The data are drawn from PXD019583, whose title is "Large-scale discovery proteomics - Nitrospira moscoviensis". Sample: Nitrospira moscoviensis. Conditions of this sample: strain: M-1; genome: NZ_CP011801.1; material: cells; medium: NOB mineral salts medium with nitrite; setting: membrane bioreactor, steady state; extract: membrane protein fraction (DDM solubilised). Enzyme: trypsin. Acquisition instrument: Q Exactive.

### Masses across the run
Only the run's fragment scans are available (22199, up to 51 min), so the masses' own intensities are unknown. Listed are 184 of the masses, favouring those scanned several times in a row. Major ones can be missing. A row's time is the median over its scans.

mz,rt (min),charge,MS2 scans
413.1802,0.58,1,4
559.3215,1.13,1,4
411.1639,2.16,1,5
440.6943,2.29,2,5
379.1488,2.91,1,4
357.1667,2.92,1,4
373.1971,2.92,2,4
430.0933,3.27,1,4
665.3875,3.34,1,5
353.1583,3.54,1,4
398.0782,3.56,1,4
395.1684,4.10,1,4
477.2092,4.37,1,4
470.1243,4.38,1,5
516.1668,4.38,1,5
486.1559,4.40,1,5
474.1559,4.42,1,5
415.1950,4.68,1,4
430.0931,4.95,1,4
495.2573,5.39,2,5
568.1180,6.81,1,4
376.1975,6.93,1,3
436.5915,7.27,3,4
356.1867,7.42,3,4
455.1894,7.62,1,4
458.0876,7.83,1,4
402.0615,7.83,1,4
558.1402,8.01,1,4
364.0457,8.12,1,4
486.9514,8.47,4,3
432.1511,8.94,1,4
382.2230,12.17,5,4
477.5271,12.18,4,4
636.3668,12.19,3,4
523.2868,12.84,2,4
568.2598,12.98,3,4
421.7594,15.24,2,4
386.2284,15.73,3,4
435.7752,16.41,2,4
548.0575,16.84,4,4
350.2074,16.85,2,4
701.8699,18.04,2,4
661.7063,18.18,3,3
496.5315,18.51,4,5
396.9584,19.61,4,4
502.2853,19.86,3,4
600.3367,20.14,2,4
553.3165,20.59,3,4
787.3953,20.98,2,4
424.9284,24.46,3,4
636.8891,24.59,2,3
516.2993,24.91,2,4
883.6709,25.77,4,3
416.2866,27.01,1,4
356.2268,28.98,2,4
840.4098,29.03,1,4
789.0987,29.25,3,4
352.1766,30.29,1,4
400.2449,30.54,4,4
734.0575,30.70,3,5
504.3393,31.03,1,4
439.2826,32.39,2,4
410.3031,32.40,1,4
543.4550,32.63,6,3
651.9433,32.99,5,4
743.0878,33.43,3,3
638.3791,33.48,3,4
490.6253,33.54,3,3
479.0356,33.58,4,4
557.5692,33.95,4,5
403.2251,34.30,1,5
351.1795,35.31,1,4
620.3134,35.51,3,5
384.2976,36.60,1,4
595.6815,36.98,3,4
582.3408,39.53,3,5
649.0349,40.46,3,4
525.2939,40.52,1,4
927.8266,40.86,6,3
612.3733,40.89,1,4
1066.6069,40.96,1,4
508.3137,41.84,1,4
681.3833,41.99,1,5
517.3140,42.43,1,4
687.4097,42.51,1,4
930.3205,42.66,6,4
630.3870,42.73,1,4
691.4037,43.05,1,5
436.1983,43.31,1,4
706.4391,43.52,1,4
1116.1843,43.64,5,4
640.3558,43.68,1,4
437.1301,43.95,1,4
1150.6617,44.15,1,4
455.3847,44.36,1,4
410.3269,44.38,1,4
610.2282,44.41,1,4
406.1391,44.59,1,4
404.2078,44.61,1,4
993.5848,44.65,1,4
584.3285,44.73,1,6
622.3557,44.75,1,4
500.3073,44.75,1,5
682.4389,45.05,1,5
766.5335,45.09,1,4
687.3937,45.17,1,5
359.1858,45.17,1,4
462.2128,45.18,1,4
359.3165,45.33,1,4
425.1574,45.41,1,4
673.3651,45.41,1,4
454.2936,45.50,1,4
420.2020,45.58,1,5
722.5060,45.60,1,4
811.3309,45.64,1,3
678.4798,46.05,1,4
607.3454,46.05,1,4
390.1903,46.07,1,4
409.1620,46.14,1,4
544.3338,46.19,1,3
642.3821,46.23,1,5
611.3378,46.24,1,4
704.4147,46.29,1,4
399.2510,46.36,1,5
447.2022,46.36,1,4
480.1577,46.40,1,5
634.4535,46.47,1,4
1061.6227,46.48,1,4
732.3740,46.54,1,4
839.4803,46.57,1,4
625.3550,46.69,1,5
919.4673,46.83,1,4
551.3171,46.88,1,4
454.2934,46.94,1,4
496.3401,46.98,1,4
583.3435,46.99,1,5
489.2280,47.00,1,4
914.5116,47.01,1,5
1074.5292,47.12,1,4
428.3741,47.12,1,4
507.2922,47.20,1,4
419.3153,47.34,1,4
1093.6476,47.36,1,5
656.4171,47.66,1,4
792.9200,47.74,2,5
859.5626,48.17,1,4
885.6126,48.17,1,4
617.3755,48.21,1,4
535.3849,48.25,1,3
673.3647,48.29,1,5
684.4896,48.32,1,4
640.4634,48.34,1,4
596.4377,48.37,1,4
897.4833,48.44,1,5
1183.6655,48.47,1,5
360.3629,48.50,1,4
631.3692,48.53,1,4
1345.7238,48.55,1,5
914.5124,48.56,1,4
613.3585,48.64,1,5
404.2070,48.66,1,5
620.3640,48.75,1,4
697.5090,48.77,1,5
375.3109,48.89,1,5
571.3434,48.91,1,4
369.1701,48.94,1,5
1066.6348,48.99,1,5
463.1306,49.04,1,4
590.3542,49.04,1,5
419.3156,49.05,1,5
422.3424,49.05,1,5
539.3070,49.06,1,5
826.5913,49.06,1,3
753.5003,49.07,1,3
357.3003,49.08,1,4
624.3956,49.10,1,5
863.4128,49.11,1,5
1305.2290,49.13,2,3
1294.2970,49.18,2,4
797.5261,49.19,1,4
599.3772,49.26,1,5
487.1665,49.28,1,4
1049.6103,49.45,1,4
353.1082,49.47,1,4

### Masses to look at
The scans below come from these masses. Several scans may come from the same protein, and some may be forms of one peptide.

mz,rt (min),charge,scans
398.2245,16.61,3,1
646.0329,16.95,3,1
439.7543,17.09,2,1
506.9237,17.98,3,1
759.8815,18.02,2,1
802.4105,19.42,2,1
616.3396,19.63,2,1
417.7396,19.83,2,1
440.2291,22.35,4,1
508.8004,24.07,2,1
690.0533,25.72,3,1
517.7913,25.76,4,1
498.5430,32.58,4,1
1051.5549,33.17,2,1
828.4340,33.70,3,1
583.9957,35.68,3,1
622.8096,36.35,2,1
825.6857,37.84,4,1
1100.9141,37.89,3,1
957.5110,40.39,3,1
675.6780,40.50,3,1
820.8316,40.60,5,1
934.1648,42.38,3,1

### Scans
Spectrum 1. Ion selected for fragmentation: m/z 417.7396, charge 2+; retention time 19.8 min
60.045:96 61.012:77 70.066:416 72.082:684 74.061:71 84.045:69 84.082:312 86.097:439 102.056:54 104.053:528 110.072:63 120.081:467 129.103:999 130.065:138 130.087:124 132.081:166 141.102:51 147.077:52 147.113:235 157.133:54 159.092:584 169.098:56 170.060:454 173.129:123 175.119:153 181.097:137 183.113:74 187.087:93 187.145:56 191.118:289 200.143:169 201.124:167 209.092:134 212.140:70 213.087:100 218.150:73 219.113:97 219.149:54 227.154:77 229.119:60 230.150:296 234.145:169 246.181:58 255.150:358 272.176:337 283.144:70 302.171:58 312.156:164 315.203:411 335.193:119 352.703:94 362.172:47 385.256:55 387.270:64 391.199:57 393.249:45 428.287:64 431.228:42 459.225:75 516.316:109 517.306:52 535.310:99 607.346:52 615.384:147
Shortlist:
1) WLSLTKS (95%)
Protein: Transporter (NITMOv2_1616, A0A0K2GAS0)
Fragment annotation: 60.05 (immonium S), 74.06 (immonium T), 84.08 (immonium K-NH3), 86.10 (immonium L/I), 159.09 (immonium W), 234.15 (y2+), 272.18 (a2+), 335.19 (y3+), 517.31 (y5-H2O+), 535.31 (y5+)

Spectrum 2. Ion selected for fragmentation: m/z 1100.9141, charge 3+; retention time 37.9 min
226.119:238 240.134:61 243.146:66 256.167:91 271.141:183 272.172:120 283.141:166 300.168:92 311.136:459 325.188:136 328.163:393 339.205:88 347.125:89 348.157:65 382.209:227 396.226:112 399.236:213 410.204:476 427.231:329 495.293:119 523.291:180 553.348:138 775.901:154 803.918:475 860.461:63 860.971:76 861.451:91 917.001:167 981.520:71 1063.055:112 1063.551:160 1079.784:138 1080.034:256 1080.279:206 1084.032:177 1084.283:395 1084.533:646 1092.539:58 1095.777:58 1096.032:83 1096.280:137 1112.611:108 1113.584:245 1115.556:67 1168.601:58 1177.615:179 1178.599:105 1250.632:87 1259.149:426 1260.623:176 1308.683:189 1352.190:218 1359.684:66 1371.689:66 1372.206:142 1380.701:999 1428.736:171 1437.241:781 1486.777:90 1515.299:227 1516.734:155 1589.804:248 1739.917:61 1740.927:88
Shortlist:
1) GNVGVIGSVYQTYELIPHRLNQFAFASYR as its M+1 isotope (98%)
Protein: Transporter (NITMOv2_1616, A0A0K2GAS0)
Fragment annotation: 243.15 (a3+), 256.17 (int VGV), 271.14 (b3+), 300.17 (a4+), 311.14 (b4-NH3+), 328.16 (b4+), 399.24 (a5+), 410.20 (b5-NH3+), 427.23 (b5+), 523.29 (b6-NH3+), 803.92 (y13++), 860.46 (y14++), 917.00 (y15++), 981.52 (y16++), 1063.06 (y17++), 1063.55 (y17++ M+1), 1113.58 (y18++), 1168.60 (y19-H2O++), 1177.62 (y19++), 1250.63 (y20-NH3++), 1259.15 (y20++), 1308.68 (y21++), 1352.19 (y22++), 1371.69 (y23-H2O++), 1380.70 (y23++), 1428.74 (y24-NH3++), 1437.24 (y24++), 1486.78 (y25++), 1515.30 (y26++), 1589.80 (y13-NH3+)

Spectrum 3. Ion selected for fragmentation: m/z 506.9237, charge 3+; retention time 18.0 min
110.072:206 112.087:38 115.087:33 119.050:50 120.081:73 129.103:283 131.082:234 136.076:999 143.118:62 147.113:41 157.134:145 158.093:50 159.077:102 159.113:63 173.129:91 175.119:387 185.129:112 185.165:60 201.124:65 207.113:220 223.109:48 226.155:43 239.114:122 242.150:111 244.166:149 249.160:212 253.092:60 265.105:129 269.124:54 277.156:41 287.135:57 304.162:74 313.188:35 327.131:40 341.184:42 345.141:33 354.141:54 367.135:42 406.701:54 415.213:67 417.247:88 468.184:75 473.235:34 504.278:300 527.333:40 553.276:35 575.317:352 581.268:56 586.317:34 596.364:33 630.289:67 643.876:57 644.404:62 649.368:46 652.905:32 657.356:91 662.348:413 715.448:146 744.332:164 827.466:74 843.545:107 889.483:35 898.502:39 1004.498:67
Shortlist:
1) YLTHDNISASLER (99%)
Protein: Transporter (NITMOv2_1616, A0A0K2GAS0)
Fragment annotation: 110.07 (immonium H), 112.09 (immonium R-NH3), 131.08 (int SA-CO), 136.08 (immonium Y), 158.09 (y1-NH3+), 159.08 (int SA), 173.13 (int IS-CO), 175.12 (y1+), 201.12 (int IS), 239.11 (int TH), 249.16 (a2+), 253.09 (int HD), 277.16 (b2+), 287.14 (y2-NH3+), 304.16 (y2+), 354.14 (int THD), 367.14 (int HDN), 417.25 (y3+), 468.18 (int THDN), 504.28 (y4+), 575.32 (y5+), 630.29 (b5+), 662.35 (y6+), 744.33 (b6+), 889.48 (y8+), 1004.50 (y9+)

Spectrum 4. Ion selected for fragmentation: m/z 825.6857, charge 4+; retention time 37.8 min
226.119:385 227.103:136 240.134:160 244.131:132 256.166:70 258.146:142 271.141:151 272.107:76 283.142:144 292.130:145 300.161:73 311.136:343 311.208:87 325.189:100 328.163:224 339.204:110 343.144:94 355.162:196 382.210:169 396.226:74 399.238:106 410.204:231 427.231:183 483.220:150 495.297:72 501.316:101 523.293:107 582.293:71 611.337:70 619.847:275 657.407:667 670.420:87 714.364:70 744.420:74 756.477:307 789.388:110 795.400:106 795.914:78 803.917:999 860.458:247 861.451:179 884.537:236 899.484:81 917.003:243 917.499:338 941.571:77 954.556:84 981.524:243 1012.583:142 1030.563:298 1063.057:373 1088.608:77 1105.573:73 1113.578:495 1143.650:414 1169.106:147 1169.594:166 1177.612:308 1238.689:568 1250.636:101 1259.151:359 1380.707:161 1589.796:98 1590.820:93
Shortlist:
1) GNVGVIGSVYQTYELIPHRLNQFAFASYR (90%)
Protein: Transporter (NITMOv2_1616, A0A0K2GAS0)
Fragment annotation: 226.12 (int GSV-H2O), 240.13 (int IGS-H2O), 244.13 (int GSV), 256.17 (int VGV), 258.15 (int IGS), 271.14 (b3+), 292.13 (int YQ), 311.14 (b4-NH3+), 328.16 (b4+), 399.24 (a5+), 410.20 (b5-NH3+), 427.23 (b5+), 523.29 (b6-NH3+), 714.36 (y6+), 795.40 (y13-NH3++), 803.92 (y13++), 860.46 (y14++), 917.00 (y15++), 917.50 (y15++ M+1), 981.52 (y16++), 1063.06 (y17++), 1113.58 (y18++), 1169.11 (y19-NH3++), 1177.61 (y19++), 1250.64 (y20-NH3++), 1259.15 (y20++), 1380.71 (y23++), 1589.80 (y13-NH3+)

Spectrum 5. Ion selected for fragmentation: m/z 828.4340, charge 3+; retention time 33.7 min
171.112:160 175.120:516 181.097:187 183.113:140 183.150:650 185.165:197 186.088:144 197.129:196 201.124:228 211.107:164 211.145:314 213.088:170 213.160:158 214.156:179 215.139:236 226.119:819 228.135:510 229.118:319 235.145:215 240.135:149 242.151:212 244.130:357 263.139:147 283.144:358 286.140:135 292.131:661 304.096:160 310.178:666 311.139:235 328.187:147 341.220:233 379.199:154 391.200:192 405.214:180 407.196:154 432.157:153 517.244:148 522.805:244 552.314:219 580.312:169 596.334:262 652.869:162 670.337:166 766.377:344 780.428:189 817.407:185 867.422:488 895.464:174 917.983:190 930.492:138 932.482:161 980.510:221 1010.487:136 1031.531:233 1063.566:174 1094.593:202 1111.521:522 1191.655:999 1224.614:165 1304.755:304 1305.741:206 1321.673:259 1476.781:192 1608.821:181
Shortlist:
1) GSVYQIVQMGDLPPERGVFVYK as its M+1 isotope (90%)
Protein: Putative general secretion pathway protein D (NITMOv2_4575, A0A0K2GJ26)
Fragment annotation: 226.12 (b3-H2O+), 244.13 (b3+), 286.14 (int GDL), 304.10 (int MGD), 310.18 (y2+), 341.22 (int QIV), 379.20 (a4+), 391.20 (int VYQ), 405.21 (int YQI), 407.20 (b4+), 432.16 (int QMGD), 517.24 (b5-H2O+), 596.33 (y10++), 652.87 (y11++), 917.98 (y16++), 980.51 (y8-NH3+), 1094.59 (y9+), 1191.66 (y10+), 1304.76 (y11+), 1476.78 (y13+)

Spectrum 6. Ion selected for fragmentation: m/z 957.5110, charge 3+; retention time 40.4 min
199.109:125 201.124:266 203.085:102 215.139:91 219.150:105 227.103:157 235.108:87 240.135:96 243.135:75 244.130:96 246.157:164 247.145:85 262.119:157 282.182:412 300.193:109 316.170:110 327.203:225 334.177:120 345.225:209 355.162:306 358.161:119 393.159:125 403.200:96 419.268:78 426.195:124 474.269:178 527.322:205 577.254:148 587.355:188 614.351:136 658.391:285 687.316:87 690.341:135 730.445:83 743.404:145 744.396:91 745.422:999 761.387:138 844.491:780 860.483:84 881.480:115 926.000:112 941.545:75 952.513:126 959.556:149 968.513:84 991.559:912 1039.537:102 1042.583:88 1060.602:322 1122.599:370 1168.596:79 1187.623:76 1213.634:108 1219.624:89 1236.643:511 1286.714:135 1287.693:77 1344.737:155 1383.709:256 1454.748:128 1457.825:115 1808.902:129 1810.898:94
Shortlist:
1) ISVFSPTKVTPEQAFNMFVSALEVAR as its M+2 isotope (99%)
Protein: Putative general secretion pathway protein D (NITMOv2_4575, A0A0K2GJ26)
Fragment annotation: 199.11 (int PT), 201.12 (b2+), 215.14 (int LE-CO), 219.15 (int VF-CO), 227.10 (int PE), 235.11 (int FS), 243.14 (int LE), 246.16 (y2+), 247.15 (int VF), 262.12 (int FN), 282.18 (b3-H2O+), 300.19 (b3+), 327.20 (int PTK), 334.18 (int SVF), 345.23 (y3+), 355.16 (int PEQ), 393.16 (int FNM), 474.27 (y4+), 527.32 (int PTKVT), 587.36 (y5+), 658.39 (y6+), 687.32 (int PEQAFN), 743.40 (b14++), 745.42 (y7+), 844.49 (y8+), 860.48 (b8+), 941.55 (b9-H2O+), 959.56 (b9+), 991.56 (y9+), 1060.60 (b10+), 1122.60 (y10+), 1219.62 (y11-NH3+), 1236.64 (y11+), 1286.71 (b12+), 1383.71 (y12+), 1454.75 (y13+), 1808.90 (y16+)

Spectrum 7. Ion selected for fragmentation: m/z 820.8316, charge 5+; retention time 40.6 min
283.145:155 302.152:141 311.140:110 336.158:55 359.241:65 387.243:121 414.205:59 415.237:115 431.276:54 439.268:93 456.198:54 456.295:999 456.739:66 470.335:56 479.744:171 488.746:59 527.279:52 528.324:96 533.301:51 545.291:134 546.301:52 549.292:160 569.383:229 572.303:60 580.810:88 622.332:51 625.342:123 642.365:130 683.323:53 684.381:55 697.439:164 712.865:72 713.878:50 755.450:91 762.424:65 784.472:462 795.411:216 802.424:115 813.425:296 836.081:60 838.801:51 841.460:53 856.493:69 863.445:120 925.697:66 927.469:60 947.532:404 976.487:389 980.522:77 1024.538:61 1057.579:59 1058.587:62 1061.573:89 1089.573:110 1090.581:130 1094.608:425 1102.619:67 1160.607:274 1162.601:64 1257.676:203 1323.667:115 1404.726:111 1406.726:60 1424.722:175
Shortlist:
1) RVPNTGSTYLAYTPGFLINLGETTQFYFYSQIPIAR as its M+1 isotope (75%)
2) RVPNTGSTYLAYTPGFLIN[+0.9840]LGETTQFYFYSQIPIAR (15%)
The extra dalton could be deamidation or an isotope peak.
Protein: Transporter (NITMOv2_1616, A0A0K2GAS0)
Fragment annotation (best match): 283.15 (int FY-CO), 302.15 (int PGF), 311.14 (int FY), 336.16 (int AYT), 359.24 (y3+), 415.24 (int PGFL), 439.27 (y4-NH3+), 456.30 (y4+), 479.74 (b9-H2O++), 488.75 (b9++), 528.32 (int PGFLI), 545.29 (b10++), 569.38 (y5+), 572.30 (b11-NH3++), 580.81 (b11++), 625.34 (b6+), 642.37 (int PGFLIN), 697.44 (y6+), 712.87 (b13++), 784.47 (y7+), 795.41 (b8-H2O+), 813.43 (b8+), 863.45 (b16++), 947.53 (y8+), 976.49 (b9+), 1024.54 (b19-H2O++), 1061.57 (a10+), 1089.57 (b10+), 1090.58 (b10+ M+1), 1094.61 (y9+), 1160.61 (b11+), 1257.68 (y10+), 1323.67 (b12+), 1404.73 (y11+), 1406.73 (b13-H2O+), 1424.72 (b13+)

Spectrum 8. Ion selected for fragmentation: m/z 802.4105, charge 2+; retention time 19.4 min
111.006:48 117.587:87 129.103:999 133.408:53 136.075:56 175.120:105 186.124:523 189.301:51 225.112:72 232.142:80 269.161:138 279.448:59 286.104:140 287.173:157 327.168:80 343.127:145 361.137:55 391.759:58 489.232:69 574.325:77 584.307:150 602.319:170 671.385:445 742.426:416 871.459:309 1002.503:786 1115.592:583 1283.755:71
Shortlist:
1) DSTGKIMEAPTQLGR (99%)
Protein: Transporter (NITMOv2_1616, A0A0K2GAS0)
Fragment annotation: 175.12 (y1+), 186.12 (int GK), 232.14 (y2+), 269.16 (int TGK-H2O), 286.10 (b3-H2O+), 287.17 (int TGK), 327.17 (int PTQ), 343.13 (b4-H2O+), 361.14 (b4+), 489.23 (b5+), 574.33 (y5+), 584.31 (b6-H2O+), 602.32 (b6+), 671.39 (y6+), 742.43 (y7+), 871.46 (y8+), 1002.50 (y9+), 1115.59 (y10+)

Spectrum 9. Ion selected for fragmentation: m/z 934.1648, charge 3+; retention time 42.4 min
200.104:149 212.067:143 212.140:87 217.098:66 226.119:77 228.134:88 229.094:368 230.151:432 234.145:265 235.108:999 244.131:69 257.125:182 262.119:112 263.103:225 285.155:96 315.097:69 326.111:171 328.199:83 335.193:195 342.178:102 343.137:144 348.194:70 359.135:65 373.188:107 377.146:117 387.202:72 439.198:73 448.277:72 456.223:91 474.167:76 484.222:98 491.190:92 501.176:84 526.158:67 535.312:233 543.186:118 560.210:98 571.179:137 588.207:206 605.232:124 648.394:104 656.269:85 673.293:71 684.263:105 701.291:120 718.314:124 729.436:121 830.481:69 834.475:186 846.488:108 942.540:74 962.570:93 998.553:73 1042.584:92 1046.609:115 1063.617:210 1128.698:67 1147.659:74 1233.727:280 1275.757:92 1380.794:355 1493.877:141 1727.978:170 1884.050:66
Relative to scan 1, the neutral mass is about 1966.01 Da heavier. The peaks in common include scan 1's y2+, y3+ and y5+.
Shortlist:
1) DFNNNLAQGVSFIFGITKWLSLTKS (99%)
Protein: Transporter (NITMOv2_1616, A0A0K2GAS0)
Fragment annotation: 200.10 (int AQ), 212.14 (int TK-H2O), 226.12 (int GVS-H2O), 228.13 (int NL), 229.09 (int NN), 230.15 (int TK), 234.15 (y2+), 235.11 (a2+), 244.13 (int GVS), 257.13 (int AQG), 262.12 (int FN), 263.10 (b2+), 285.16 (int QGV), 335.19 (y3+), 342.18 (int NNL), 343.14 (int NNN), 348.19 (int SFI), 359.14 (b3-H2O+), 377.15 (b3+), 387.20 (int WLS), 448.28 (y4+), 456.22 (int NNNL), 474.17 (b4-NH3+), 491.19 (b4+), 535.31 (y5+), 588.21 (b5-NH3+), 605.23 (b5+), 648.39 (y6+), 701.29 (b6-NH3+), 718.31 (b6+), 834.48 (y7+), 942.54 (y17++), 962.57 (y8+), 1063.62 (y9+), 1233.73 (y11+), 1380.79 (y12+), 1493.88 (y13+), 1727.98 (y15+)

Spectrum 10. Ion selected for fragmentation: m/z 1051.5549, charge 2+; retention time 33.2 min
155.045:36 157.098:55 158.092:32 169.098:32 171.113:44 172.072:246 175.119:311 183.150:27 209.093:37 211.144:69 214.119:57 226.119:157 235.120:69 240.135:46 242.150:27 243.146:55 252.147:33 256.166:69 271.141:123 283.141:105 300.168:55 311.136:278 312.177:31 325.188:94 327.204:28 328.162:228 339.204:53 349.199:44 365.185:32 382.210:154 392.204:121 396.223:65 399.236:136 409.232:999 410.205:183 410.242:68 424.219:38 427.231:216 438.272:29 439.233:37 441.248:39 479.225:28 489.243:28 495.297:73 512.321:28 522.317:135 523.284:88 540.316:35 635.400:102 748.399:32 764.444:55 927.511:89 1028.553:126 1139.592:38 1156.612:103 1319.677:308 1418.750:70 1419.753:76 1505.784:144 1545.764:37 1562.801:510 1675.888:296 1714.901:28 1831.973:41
Relative to scan 4, the neutral mass is about 1197.62 Da lighter. Recurring here: scan 4's b3+, b4+ and b5+.
Shortlist:
1) GNVGVIGSVYQTYELIPHR (99%)
Protein: Transporter (NITMOv2_1616, A0A0K2GAS0)
Fragment annotation: 155.05 (b2-NH3+), 157.10 (int VG), 158.09 (y1-NH3+), 171.11 (int IG), 172.07 (b2+), 175.12 (y1+), 183.15 (int IP-CO), 211.14 (int IP), 214.12 (int NV), 235.12 (int PH), 243.15 (a3+), 256.17 (int VGV), 271.14 (b3+), 300.17 (a4+), 311.14 (b4-NH3+), 312.18 (y2+), 327.20 (int GVIG), 328.16 (b4+), 392.20 (y3-NH3+), 399.24 (a5+), 409.23 (y3+), 410.21 (b5-NH3+), 427.23 (b5+), 512.32 (a6+), 522.32 (y4+), 523.28 (b6-NH3+), 540.32 (b6+), 635.40 (y5+), 764.44 (y6+), 927.51 (y7+), 1028.55 (y8+), 1139.59 (y9-NH3+), 1156.61 (y9+), 1319.68 (y10+), 1418.75 (y11+), 1419.75 (y11+ M+1), 1505.78 (y12+), 1545.76 (y13-NH3+), 1562.80 (y13+), 1675.89 (y14+), 1831.97 (y16+)

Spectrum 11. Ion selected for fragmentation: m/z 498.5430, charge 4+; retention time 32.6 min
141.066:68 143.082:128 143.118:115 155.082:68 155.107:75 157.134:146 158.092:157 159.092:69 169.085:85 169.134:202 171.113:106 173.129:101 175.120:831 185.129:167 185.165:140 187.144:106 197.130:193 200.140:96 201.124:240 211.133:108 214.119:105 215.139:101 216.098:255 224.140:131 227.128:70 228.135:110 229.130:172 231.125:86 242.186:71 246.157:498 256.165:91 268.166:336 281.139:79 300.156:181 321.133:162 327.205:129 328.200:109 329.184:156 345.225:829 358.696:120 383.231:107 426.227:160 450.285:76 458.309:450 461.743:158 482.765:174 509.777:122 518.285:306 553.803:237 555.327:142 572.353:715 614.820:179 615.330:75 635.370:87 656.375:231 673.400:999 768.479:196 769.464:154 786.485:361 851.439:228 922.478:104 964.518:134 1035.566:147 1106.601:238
Shortlist:
1) LKHANATDLAAVLTNLVAR (99%)
Protein: Putative general secretion pathway protein D (NITMOv2_4575, A0A0K2GJ26)
Fragment annotation: 143.08 (int AA), 143.12 (int AV-CO), 157.13 (int LA-CO), 158.09 (y1-NH3+), 171.11 (int AV), 175.12 (y1+), 185.13 (int LA), 187.14 (int LT-CO), 197.13 (int LT-H2O), 200.14 (int NL-CO), 215.14 (int LT), 216.10 (int TN), 228.14 (int NL), 229.13 (y2-NH3+), 242.19 (b2+), 246.16 (y2+), 256.17 (int LAA), 300.16 (int DLA), 327.21 (int NLV), 328.20 (y3-NH3+), 329.18 (int LTN), 345.23 (y3+), 426.23 (b8++), 450.29 (b4+), 458.31 (y4+), 482.77 (b9++), 518.29 (b10++), 553.80 (b11++), 555.33 (y5-NH3+), 572.35 (y5+), 635.37 (b6+), 656.38 (y6-NH3+), 673.40 (y6+), 768.48 (y7-H2O+), 769.46 (y7-NH3+), 786.49 (y7+), 851.44 (b8+), 964.52 (b9+), 1035.57 (b10+), 1106.60 (b11+)

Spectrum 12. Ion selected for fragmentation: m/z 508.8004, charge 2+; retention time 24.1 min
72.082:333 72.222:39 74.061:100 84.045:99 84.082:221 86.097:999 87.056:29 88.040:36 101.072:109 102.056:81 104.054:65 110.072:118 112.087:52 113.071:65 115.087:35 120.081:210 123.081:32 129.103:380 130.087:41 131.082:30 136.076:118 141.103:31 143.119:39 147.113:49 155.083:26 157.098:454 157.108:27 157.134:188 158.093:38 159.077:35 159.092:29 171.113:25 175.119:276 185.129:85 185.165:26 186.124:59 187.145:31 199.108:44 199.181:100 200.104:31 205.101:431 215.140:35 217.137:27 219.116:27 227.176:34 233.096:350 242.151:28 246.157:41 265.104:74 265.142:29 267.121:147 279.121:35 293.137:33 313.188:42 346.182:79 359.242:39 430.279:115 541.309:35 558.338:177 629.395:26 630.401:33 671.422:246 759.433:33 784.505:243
Shortlist:
1) TMLLQAIAR (99%)
Protein: Transcription termination factor Rho (rho, A0A0K2G8R5)
Fragment annotation: 74.06 (a1+), 84.05 (immonium Q-NH3), 86.10 (immonium L/I), 101.07 (immonium Q), 104.05 (immonium M), 112.09 (immonium R-NH3), 157.11 (y1-H2O+), 157.13 (int AI-CO), 158.09 (y1-NH3+), 175.12 (y1+), 185.13 (int AI), 199.18 (int LL-CO), 200.10 (int QA), 205.10 (a2+), 227.18 (int LL), 233.10 (b2+), 242.15 (int LQ), 246.16 (y2+), 313.19 (int LQA), 346.18 (b3+), 359.24 (y3+), 430.28 (y4+), 541.31 (y5-NH3+), 558.34 (y5+), 671.42 (y6+), 784.51 (y7+)

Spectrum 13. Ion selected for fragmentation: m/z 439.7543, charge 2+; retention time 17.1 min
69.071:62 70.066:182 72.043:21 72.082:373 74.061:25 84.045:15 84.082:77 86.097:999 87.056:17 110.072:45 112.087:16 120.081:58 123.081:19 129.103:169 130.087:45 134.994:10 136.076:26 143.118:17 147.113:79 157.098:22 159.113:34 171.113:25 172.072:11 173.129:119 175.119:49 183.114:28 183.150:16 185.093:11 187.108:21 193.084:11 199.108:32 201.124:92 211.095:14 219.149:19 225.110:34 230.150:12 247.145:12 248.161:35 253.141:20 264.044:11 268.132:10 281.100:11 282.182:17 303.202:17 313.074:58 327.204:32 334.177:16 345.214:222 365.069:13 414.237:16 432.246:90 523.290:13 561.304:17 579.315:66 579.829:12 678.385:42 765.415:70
Shortlist:
1) ISVFSPTK (99%)
Protein: Putative general secretion pathway protein D (NITMOv2_4575, A0A0K2GJ26)
Fragment annotation: 70.07 (immonium P), 72.08 (immonium V), 74.06 (immonium T), 84.08 (immonium K-NH3), 86.10 (immonium L/I), 120.08 (immonium F), 129.10 (y1-H2O+), 130.09 (y1-NH3+), 147.11 (y1+), 157.10 (int SP-CO), 159.11 (int SV-CO), 171.11 (int PT-CO), 173.13 (a2+), 183.11 (b2-H2O+), 185.09 (int SP), 187.11 (int SV), 199.11 (int PT), 201.12 (b2+), 219.15 (int VF-CO), 230.15 (y2-H2O+), 247.15 (int VF), 248.16 (y2+), 282.18 (b3-H2O+), 327.20 (y3-H2O+), 334.18 (int SVF), 345.21 (y3+), 414.24 (y4-H2O+), 432.25 (y4+), 561.30 (y5-H2O+), 579.32 (y5+), 678.39 (y6+), 765.42 (y7+)

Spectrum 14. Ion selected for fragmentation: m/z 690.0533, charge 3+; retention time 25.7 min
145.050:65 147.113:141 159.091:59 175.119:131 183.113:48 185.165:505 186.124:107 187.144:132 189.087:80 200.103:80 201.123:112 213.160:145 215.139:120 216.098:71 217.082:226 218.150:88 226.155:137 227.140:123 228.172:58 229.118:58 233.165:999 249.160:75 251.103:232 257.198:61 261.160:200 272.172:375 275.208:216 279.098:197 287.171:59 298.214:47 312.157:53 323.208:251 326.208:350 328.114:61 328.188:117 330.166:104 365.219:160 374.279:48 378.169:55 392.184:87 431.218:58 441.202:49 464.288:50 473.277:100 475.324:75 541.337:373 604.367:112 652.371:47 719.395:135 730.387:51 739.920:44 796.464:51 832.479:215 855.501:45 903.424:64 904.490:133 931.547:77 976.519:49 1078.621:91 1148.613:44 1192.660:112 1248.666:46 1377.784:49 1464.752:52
Shortlist:
1) FISELTGKNFVLDETVKK (99%)
Protein: Putative general secretion pathway protein D (NITMOv2_4575, A0A0K2GJ26)
Fragment annotation: 147.11 (y1+), 233.17 (a2+), 257.20 (y2-H2O+), 261.16 (b2+), 275.21 (y2+), 287.17 (int TGK), 312.16 (int ISE-H2O), 328.19 (int VLD), 330.17 (int ISE), 374.28 (y3+), 431.22 (int SELT), 475.32 (y4+), 604.37 (y5+), 652.37 (y11-NH3++), 719.40 (y6+), 739.92 (y13++), 796.46 (y14++), 832.48 (y7+), 904.49 (y16++), 931.55 (y8+), 1078.62 (y9+), 1192.66 (y10+), 1377.78 (y12+)

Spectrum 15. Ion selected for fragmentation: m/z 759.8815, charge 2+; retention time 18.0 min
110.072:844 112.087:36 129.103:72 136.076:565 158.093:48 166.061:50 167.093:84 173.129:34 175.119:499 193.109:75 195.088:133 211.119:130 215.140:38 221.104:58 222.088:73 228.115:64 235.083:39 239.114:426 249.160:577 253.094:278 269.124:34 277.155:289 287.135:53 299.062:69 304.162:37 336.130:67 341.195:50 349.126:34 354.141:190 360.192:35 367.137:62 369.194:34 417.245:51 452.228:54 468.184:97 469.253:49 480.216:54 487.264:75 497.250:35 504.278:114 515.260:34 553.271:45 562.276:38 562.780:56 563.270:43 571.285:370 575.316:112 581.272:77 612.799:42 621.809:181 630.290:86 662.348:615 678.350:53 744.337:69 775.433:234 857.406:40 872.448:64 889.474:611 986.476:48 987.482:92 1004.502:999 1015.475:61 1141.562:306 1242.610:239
The same neutral mass as scan 3, in a different charge state and at about the same time. The peaks in common include scan 3's y1+, y2+, y3+, y4+, y5+, y6+, y8+ and y9+.
Shortlist:
1) YLTHDNISASLER (99%)
Protein: Transporter (NITMOv2_1616, A0A0K2GAS0)
Fragment annotation: 110.07 (immonium H), 112.09 (immonium R-NH3), 136.08 (immonium Y), 158.09 (y1-NH3+), 175.12 (y1+), 211.12 (int TH-CO), 215.14 (int LT), 221.10 (int TH-H2O), 239.11 (int TH), 249.16 (a2+), 253.09 (int HD), 277.16 (b2+), 287.14 (y2-NH3+), 304.16 (y2+), 336.13 (int THD-H2O), 354.14 (int THD), 360.19 (b3-H2O+), 367.14 (int HDN), 417.25 (y3+), 468.18 (int THDN), 487.26 (a4+), 497.25 (b4-H2O+), 504.28 (y4+), 515.26 (b4+), 562.28 (y10-H2O++), 571.29 (y10++), 575.32 (y5+), 612.80 (y11-H2O++), 621.81 (y11++), 630.29 (b5+), 662.35 (y6+), 678.35 (y12++), 744.34 (b6+), 775.43 (y7+), 872.45 (y8-NH3+), 889.47 (y8+), 987.48 (y9-NH3+), 1004.50 (y9+), 1141.56 (y10+), 1242.61 (y11+)

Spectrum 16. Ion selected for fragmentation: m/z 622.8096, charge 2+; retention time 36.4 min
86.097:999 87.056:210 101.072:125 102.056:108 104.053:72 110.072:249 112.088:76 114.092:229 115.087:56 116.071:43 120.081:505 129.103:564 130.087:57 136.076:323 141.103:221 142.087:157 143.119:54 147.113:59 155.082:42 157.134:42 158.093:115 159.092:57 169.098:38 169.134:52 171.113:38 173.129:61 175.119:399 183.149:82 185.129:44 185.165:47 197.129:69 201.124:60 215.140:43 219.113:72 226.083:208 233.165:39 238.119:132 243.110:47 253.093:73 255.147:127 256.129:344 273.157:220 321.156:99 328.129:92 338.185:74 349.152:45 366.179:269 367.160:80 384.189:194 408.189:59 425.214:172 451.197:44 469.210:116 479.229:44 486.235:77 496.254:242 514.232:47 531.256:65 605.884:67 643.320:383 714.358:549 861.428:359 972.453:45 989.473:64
Shortlist:
1) [+27.9949]-LNQFAFASYR (85%)
2) something unlisted (15%)
Protein: Transporter (NITMOv2_1616, A0A0K2GAS0)
Fragment annotation: 86.10 (immonium L/I), 87.06 (immonium N), 101.07 (immonium Q), 112.09 (immonium R-NH3), 114.09 (a1+), 120.08 (immonium F), 136.08 (immonium Y), 142.09 (b1+), 158.09 (y1-NH3+), 175.12 (y1+), 219.11 (int FA), 238.12 (b2-H2O+), 243.11 (int NQ), 256.13 (b2+), 321.16 (y2-NH3+), 338.19 (y2+), 366.18 (b3-H2O+), 367.16 (b3-NH3+), 384.19 (b3+), 408.19 (y3-NH3+), 425.21 (y3+), 469.21 (int FASY), 479.23 (y4-NH3+), 486.24 (y8-H2O++), 496.25 (y4+), 514.23 (b4-NH3+), 531.26 (b4+), 643.32 (y5+), 714.36 (y6+), 861.43 (y7+), 972.45 (y8-NH3+)

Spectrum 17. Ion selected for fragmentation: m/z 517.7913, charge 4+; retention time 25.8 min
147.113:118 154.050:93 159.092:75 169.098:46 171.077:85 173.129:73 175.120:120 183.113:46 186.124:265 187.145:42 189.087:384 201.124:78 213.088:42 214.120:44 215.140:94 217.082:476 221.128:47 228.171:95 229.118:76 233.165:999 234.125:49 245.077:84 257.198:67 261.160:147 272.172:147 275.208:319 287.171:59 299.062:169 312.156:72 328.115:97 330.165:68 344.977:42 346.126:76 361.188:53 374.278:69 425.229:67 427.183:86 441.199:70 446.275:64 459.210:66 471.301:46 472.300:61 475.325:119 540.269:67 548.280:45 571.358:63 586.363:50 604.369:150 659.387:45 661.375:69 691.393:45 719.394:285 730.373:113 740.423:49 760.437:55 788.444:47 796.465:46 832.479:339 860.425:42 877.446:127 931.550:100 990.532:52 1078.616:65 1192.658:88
The same neutral mass as scan 14, at another charge and at about the same time. Shared peaks include that scan's y4+, y5+, y6+, y7+, y8+, y9+, y10+ and y14++.
Shortlist:
1) FISELTGKNFVLDETVKK (99%)
Protein: Putative general secretion pathway protein D (NITMOv2_4575, A0A0K2GJ26)
Fragment annotation: 147.11 (y1+), 173.13 (int IS-CO), 183.11 (int IS-H2O), 186.12 (int GK), 187.15 (int LT-CO), 189.09 (int SE-CO), 201.12 (int IS), 215.14 (int LT), 217.08 (int SE), 228.17 (int VK), 229.12 (int LD), 233.17 (a2+), 245.08 (int DE), 257.20 (y2-H2O+), 261.16 (b2+), 275.21 (y2+), 287.17 (int TGK), 312.16 (int ISE-H2O), 328.12 (int DET-H2O), 330.17 (int ISE), 346.13 (int DET), 361.19 (int NFV), 374.28 (y3+), 459.21 (int LDET), 475.33 (y4+), 586.36 (y5-H2O+), 604.37 (y5+), 719.39 (y6+), 730.37 (b7-H2O+), 796.47 (y14++), 832.48 (y7+), 931.55 (y8+), 990.53 (b9+), 1078.62 (y9+), 1192.66 (y10+)

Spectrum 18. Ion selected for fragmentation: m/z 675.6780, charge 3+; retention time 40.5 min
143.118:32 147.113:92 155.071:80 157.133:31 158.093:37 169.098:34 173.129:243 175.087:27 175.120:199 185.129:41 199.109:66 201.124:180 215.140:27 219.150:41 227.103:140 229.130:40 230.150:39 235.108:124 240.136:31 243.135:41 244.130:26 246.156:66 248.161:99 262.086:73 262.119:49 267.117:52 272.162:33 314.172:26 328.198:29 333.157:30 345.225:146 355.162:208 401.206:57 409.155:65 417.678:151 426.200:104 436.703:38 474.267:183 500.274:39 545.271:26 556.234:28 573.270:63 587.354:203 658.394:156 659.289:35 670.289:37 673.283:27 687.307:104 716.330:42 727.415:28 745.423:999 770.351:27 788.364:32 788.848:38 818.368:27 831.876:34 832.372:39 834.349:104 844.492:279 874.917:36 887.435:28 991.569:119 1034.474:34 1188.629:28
Shortlist:
1) VTPEQAFNM[+15.9949]FVSALEVAR (99%)
Protein: Putative general secretion pathway protein D (NITMOv2_4575, A0A0K2GJ26)
Fragment annotation: 157.13 (int AL-CO), 158.09 (y1-NH3+), 173.13 (a2+), 175.12 (y1+), 185.13 (int AL), 199.11 (int TP), 201.12 (b2+), 215.14 (int LE-CO), 227.10 (int PE), 229.13 (y2-NH3+), 243.14 (int LE), 246.16 (y2+), 262.09 (int NM[+15.9949]), 262.12 (int FN), 272.16 (int SAL), 314.17 (int ALE), 328.20 (y3-NH3+), 333.16 (int AFN), 345.23 (y3+), 355.16 (int PEQ), 401.21 (int SALE), 409.16 (int FNM[+15.9949]), 426.20 (int PEQA), 474.27 (y4+), 573.27 (int PEQAF), 587.35 (y5+), 658.39 (y6+), 687.31 (int PEQAFN), 727.42 (y7-H2O+), 745.42 (y7+), 844.49 (y8+), 887.44 (b8+), 991.57 (y9+), 1034.47 (b9+)

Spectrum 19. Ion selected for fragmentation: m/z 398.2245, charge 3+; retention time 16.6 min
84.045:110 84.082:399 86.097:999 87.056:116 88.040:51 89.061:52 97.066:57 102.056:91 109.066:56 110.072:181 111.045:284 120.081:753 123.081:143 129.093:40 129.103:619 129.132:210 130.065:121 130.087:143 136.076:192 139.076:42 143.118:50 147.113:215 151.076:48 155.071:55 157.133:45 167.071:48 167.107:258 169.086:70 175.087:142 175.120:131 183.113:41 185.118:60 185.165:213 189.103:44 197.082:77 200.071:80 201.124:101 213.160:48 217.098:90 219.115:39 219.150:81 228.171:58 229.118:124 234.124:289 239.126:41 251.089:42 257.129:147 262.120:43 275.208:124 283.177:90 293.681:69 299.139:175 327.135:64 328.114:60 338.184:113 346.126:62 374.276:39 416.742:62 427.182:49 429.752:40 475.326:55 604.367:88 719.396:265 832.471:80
Against scan 17, this peptide measures about 875.48 Da lighter. Recurring here: scan 17's y1+, y2+, y3+, y4+, y5+, y6+ and y7+.
Shortlist:
1) NFVLDETVKK (99%)
Protein: Putative general secretion pathway protein D (NITMOv2_4575, A0A0K2GJ26)
Fragment annotation: 84.05 (immonium E-H2O), 84.08 (immonium K-NH3), 86.10 (immonium L/I), 87.06 (a1+), 88.04 (immonium D), 102.06 (immonium E), 120.08 (immonium F), 129.10 (y1-H2O+), 130.09 (y1-NH3+), 147.11 (y1+), 234.12 (a2+), 262.12 (b2+), 275.21 (y2+), 293.68 (y5-H2O++), 328.11 (int DET-H2O), 346.13 (int DET), 374.28 (y3+), 416.74 (y7++), 475.33 (y4+), 604.37 (y5+), 719.40 (y6+), 832.47 (y7+)

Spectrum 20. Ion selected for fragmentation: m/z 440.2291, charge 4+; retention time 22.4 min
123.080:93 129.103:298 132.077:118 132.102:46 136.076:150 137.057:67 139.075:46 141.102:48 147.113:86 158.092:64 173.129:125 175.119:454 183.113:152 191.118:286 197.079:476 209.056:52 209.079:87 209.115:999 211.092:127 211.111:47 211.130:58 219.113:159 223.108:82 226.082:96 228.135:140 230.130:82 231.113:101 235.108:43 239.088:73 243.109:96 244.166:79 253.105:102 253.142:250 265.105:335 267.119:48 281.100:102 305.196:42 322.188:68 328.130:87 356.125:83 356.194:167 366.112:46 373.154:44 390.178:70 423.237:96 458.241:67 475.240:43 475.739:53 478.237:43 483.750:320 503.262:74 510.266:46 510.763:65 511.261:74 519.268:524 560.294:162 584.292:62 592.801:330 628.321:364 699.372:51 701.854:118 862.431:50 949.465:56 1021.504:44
Shortlist:
1) LNQFAFASYRHTFR (99%)
Protein: Transporter (NITMOv2_1616, A0A0K2GAS0)
Fragment annotation: 136.08 (immonium Y), 158.09 (y1-NH3+), 175.12 (y1+), 211.11 (b2-NH3+), 228.14 (b2+), 322.19 (y2+), 356.19 (b3+), 390.18 (int NQF), 423.24 (y3+), 475.24 (y7-NH3++), 483.75 (y7++), 503.26 (b4+), 510.27 (y8-H2O++), 519.27 (y8++), 560.29 (y4+), 584.29 (y9-NH3++), 592.80 (y9++), 628.32 (y10++), 699.37 (y5-NH3+), 701.85 (y11++), 862.43 (y6-NH3+), 949.47 (y7-NH3+)

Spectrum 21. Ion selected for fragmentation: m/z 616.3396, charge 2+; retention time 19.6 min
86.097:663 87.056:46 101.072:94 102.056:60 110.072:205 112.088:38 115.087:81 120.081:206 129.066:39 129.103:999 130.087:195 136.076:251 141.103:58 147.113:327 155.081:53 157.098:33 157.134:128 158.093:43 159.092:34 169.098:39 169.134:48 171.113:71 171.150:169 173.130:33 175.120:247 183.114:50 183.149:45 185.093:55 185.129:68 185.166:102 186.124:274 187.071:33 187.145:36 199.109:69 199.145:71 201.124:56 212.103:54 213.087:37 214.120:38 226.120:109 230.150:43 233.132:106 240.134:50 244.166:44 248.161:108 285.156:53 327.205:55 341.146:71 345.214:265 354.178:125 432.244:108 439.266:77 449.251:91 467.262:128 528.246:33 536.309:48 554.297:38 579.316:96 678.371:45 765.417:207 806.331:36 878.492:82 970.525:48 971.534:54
Compared with scan 13, this peptide measures about 353.17 Da heavier. Recurring here: that scan's y1+, y2+, y3+, y4+, y5+ and y7+. Shifted by that mass: that scan's b2+ to 554.30 (b6+ here).
Shortlist:
1) [-17.0265]-QGGKISVFSPTK (99%)
Protein: Putative general secretion pathway protein D (NITMOv2_4575, A0A0K2GJ26)
Fragment annotation: 86.10 (immonium L/I), 101.07 (immonium Q), 120.08 (immonium F), 129.10 (y1-H2O+), 130.09 (y1-NH3+), 147.11 (y1+), 230.15 (y2-H2O+), 248.16 (y2+), 327.21 (y3-H2O+), 345.21 (y3+), 354.18 (b4+), 432.24 (y4+), 439.27 (a5+), 449.25 (b5-H2O+), 467.26 (b5+), 554.30 (b6+), 579.32 (y5+), 765.42 (y7+), 878.49 (y8+)

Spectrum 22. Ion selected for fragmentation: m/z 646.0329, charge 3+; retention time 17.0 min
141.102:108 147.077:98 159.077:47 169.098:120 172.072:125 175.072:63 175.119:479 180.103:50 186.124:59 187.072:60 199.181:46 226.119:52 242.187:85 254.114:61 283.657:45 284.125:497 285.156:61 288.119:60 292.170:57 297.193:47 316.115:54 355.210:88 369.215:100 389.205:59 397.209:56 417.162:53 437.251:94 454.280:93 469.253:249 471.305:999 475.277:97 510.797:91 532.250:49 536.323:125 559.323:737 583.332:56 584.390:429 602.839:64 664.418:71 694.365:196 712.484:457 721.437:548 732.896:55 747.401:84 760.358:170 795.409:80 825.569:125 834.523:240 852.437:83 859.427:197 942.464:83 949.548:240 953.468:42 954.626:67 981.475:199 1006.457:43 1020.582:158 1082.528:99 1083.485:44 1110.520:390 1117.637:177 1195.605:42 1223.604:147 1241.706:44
Shortlist: none found
Part of the spectrum fits: SSPADIGKVYVR, 2+, precursor 646.36. Ions: 175.07 (b2+), 175.12 (y1+), 437.25 (y3+), 536.32 (y4+), 664.42 (y5+), 721.44 (y6+), 834.52 (y7+), 949.55 (y8+), 1020.58 (y9+), 1117.64 (y10+)

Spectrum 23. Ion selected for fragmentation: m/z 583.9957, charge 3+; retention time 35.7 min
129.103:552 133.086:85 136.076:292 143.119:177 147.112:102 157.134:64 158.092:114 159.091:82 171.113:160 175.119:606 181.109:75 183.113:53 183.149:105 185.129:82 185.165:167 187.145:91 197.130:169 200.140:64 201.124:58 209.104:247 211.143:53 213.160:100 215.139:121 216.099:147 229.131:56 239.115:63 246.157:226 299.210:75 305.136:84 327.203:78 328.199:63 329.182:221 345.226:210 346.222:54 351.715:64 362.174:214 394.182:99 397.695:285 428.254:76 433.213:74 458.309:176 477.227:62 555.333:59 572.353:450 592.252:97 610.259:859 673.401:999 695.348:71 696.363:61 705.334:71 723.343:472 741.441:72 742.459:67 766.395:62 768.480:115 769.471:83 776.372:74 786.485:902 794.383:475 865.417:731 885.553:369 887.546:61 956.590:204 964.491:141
Relative to scan 11, this peptide measures about 241.18 Da lighter. Recurring here: scan 11's y1+, y2+, y3+, y4+, y5+, y6+ and y7+. Shifted by that mass, divided by the ion's charge: that scan's b4+ to 209.10 (b2+ here), b6+ to 394.18 (b4+ here), b8+ to 610.26 (b6+ here), b9+ to 723.34 (b7+ here), b9++ to 362.17 (b7++ here).
Shortlist:
1) HANATDLAAVLTNLVAR (99%)
Protein: Putative general secretion pathway protein D (NITMOv2_4575, A0A0K2GJ26)
Fragment annotation: 143.12 (int AV-CO), 157.13 (int LA-CO), 158.09 (y1-NH3+), 171.11 (int AV), 175.12 (y1+), 181.11 (a2+), 185.13 (int LA), 185.17 (int VL-CO), 187.15 (int LT-CO), 197.13 (int LT-H2O), 209.10 (b2+), 213.16 (int VL), 215.14 (int LT), 216.10 (int TN), 229.13 (y2-NH3+), 239.12 (b5-H2O++), 246.16 (y2+), 305.14 (b3-H2O+), 327.20 (int NLV), 328.20 (y3-NH3+), 329.18 (int LTN), 345.23 (y3+), 362.17 (b7++), 394.18 (b4+), 397.70 (b8++), 428.25 (int VLTN), 433.21 (b9++), 458.31 (y4+), 477.23 (b5-H2O+), 572.35 (y5+), 592.25 (b6-H2O+), 610.26 (b6+), 673.40 (y6+), 695.35 (a7+), 705.33 (b7-H2O+), 723.34 (b7+), 768.48 (y7-H2O+), 776.37 (b8-H2O+), 786.49 (y7+), 794.38 (b8+), 865.42 (b9+), 885.55 (y8+), 956.59 (y9+), 964.49 (b10+)

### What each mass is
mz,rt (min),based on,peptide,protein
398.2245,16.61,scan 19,NFVLDETVKK,Putative general secretion pathway protein D (A0A0K2GJ26)
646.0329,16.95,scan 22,unlabelled,-
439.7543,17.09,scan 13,ISVFSPTK,Putative general secretion pathway protein D (A0A0K2GJ26)
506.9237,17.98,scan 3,YLTHDNISASLER,Transporter (A0A0K2GAS0)
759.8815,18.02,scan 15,YLTHDNISASLER,Transporter (A0A0K2GAS0)
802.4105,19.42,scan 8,DSTGKIMEAPTQLGR,Transporter (A0A0K2GAS0)
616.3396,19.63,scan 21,[-17.0265]-QGGKISVFSPTK,Putative general secretion pathway protein D (A0A0K2GJ26)
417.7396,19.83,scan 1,WLSLTKS,Transporter (A0A0K2GAS0)
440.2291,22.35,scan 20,LNQFAFASYRHTFR,Transporter (A0A0K2GAS0)
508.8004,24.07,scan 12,TMLLQAIAR,rho
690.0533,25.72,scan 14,FISELTGKNFVLDETVKK,Putative general secretion pathway protein D (A0A0K2GJ26)
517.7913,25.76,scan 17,FISELTGKNFVLDETVKK,Putative general secretion pathway protein D (A0A0K2GJ26)
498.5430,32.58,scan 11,LKHANATDLAAVLTNLVAR,Putative general secretion pathway protein D (A0A0K2GJ26)
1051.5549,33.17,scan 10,GNVGVIGSVYQTYELIPHR,Transporter (A0A0K2GAS0)
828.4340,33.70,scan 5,GSVYQIVQMGDLPPERGVFVYK as its M+1 isotope,Putative general secretion pathway protein D (A0A0K2GJ26)
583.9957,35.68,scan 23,HANATDLAAVLTNLVAR,Putative general secretion pathway protein D (A0A0K2GJ26)
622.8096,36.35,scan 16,[+27.9949]-LNQFAFASYR,Transporter (A0A0K2GAS0)
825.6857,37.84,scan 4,GNVGVIGSVYQTYELIPHRLNQFAFASYR,Transporter (A0A0K2GAS0)
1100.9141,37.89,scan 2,GNVGVIGSVYQTYELIPHRLNQFAFASYR as its M+1 isotope,Transporter (A0A0K2GAS0)
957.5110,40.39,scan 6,ISVFSPTKVTPEQAFNMFVSALEVAR as its M+2 isotope,Putative general secretion pathway protein D (A0A0K2GJ26)
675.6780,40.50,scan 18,VTPEQAFNM[+15.9949]FVSALEVAR,Putative general secretion pathway protein D (A0A0K2GJ26)
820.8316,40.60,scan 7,RVPNTGSTYLAYTPGFLINLGETTQFYFYSQIPIAR as its M+1 isotope (uncertain),Transporter (A0A0K2GAS0)
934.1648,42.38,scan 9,DFNNNLAQGVSFIFGITKWLSLTKS,Transporter (A0A0K2GAS0)

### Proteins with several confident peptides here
- Scans 1, 2, 3, 4, 7, 8, 9, 10, 15, 16 and 20: 9 peptides of Transporter (NITMOv2_1616, A0A0K2GAS0). These scans cover residues 182-229, 264-276 and 301-361 of its 361 residues.
- Scans 5, 6, 11, 13, 14, 17, 18, 19, 21 and 23: 9 peptides of Putative general secretion pathway protein D (NITMOv2_4575, A0A0K2GJ26). These scans cover residues 103-150 and 157-197 of its 567 residues.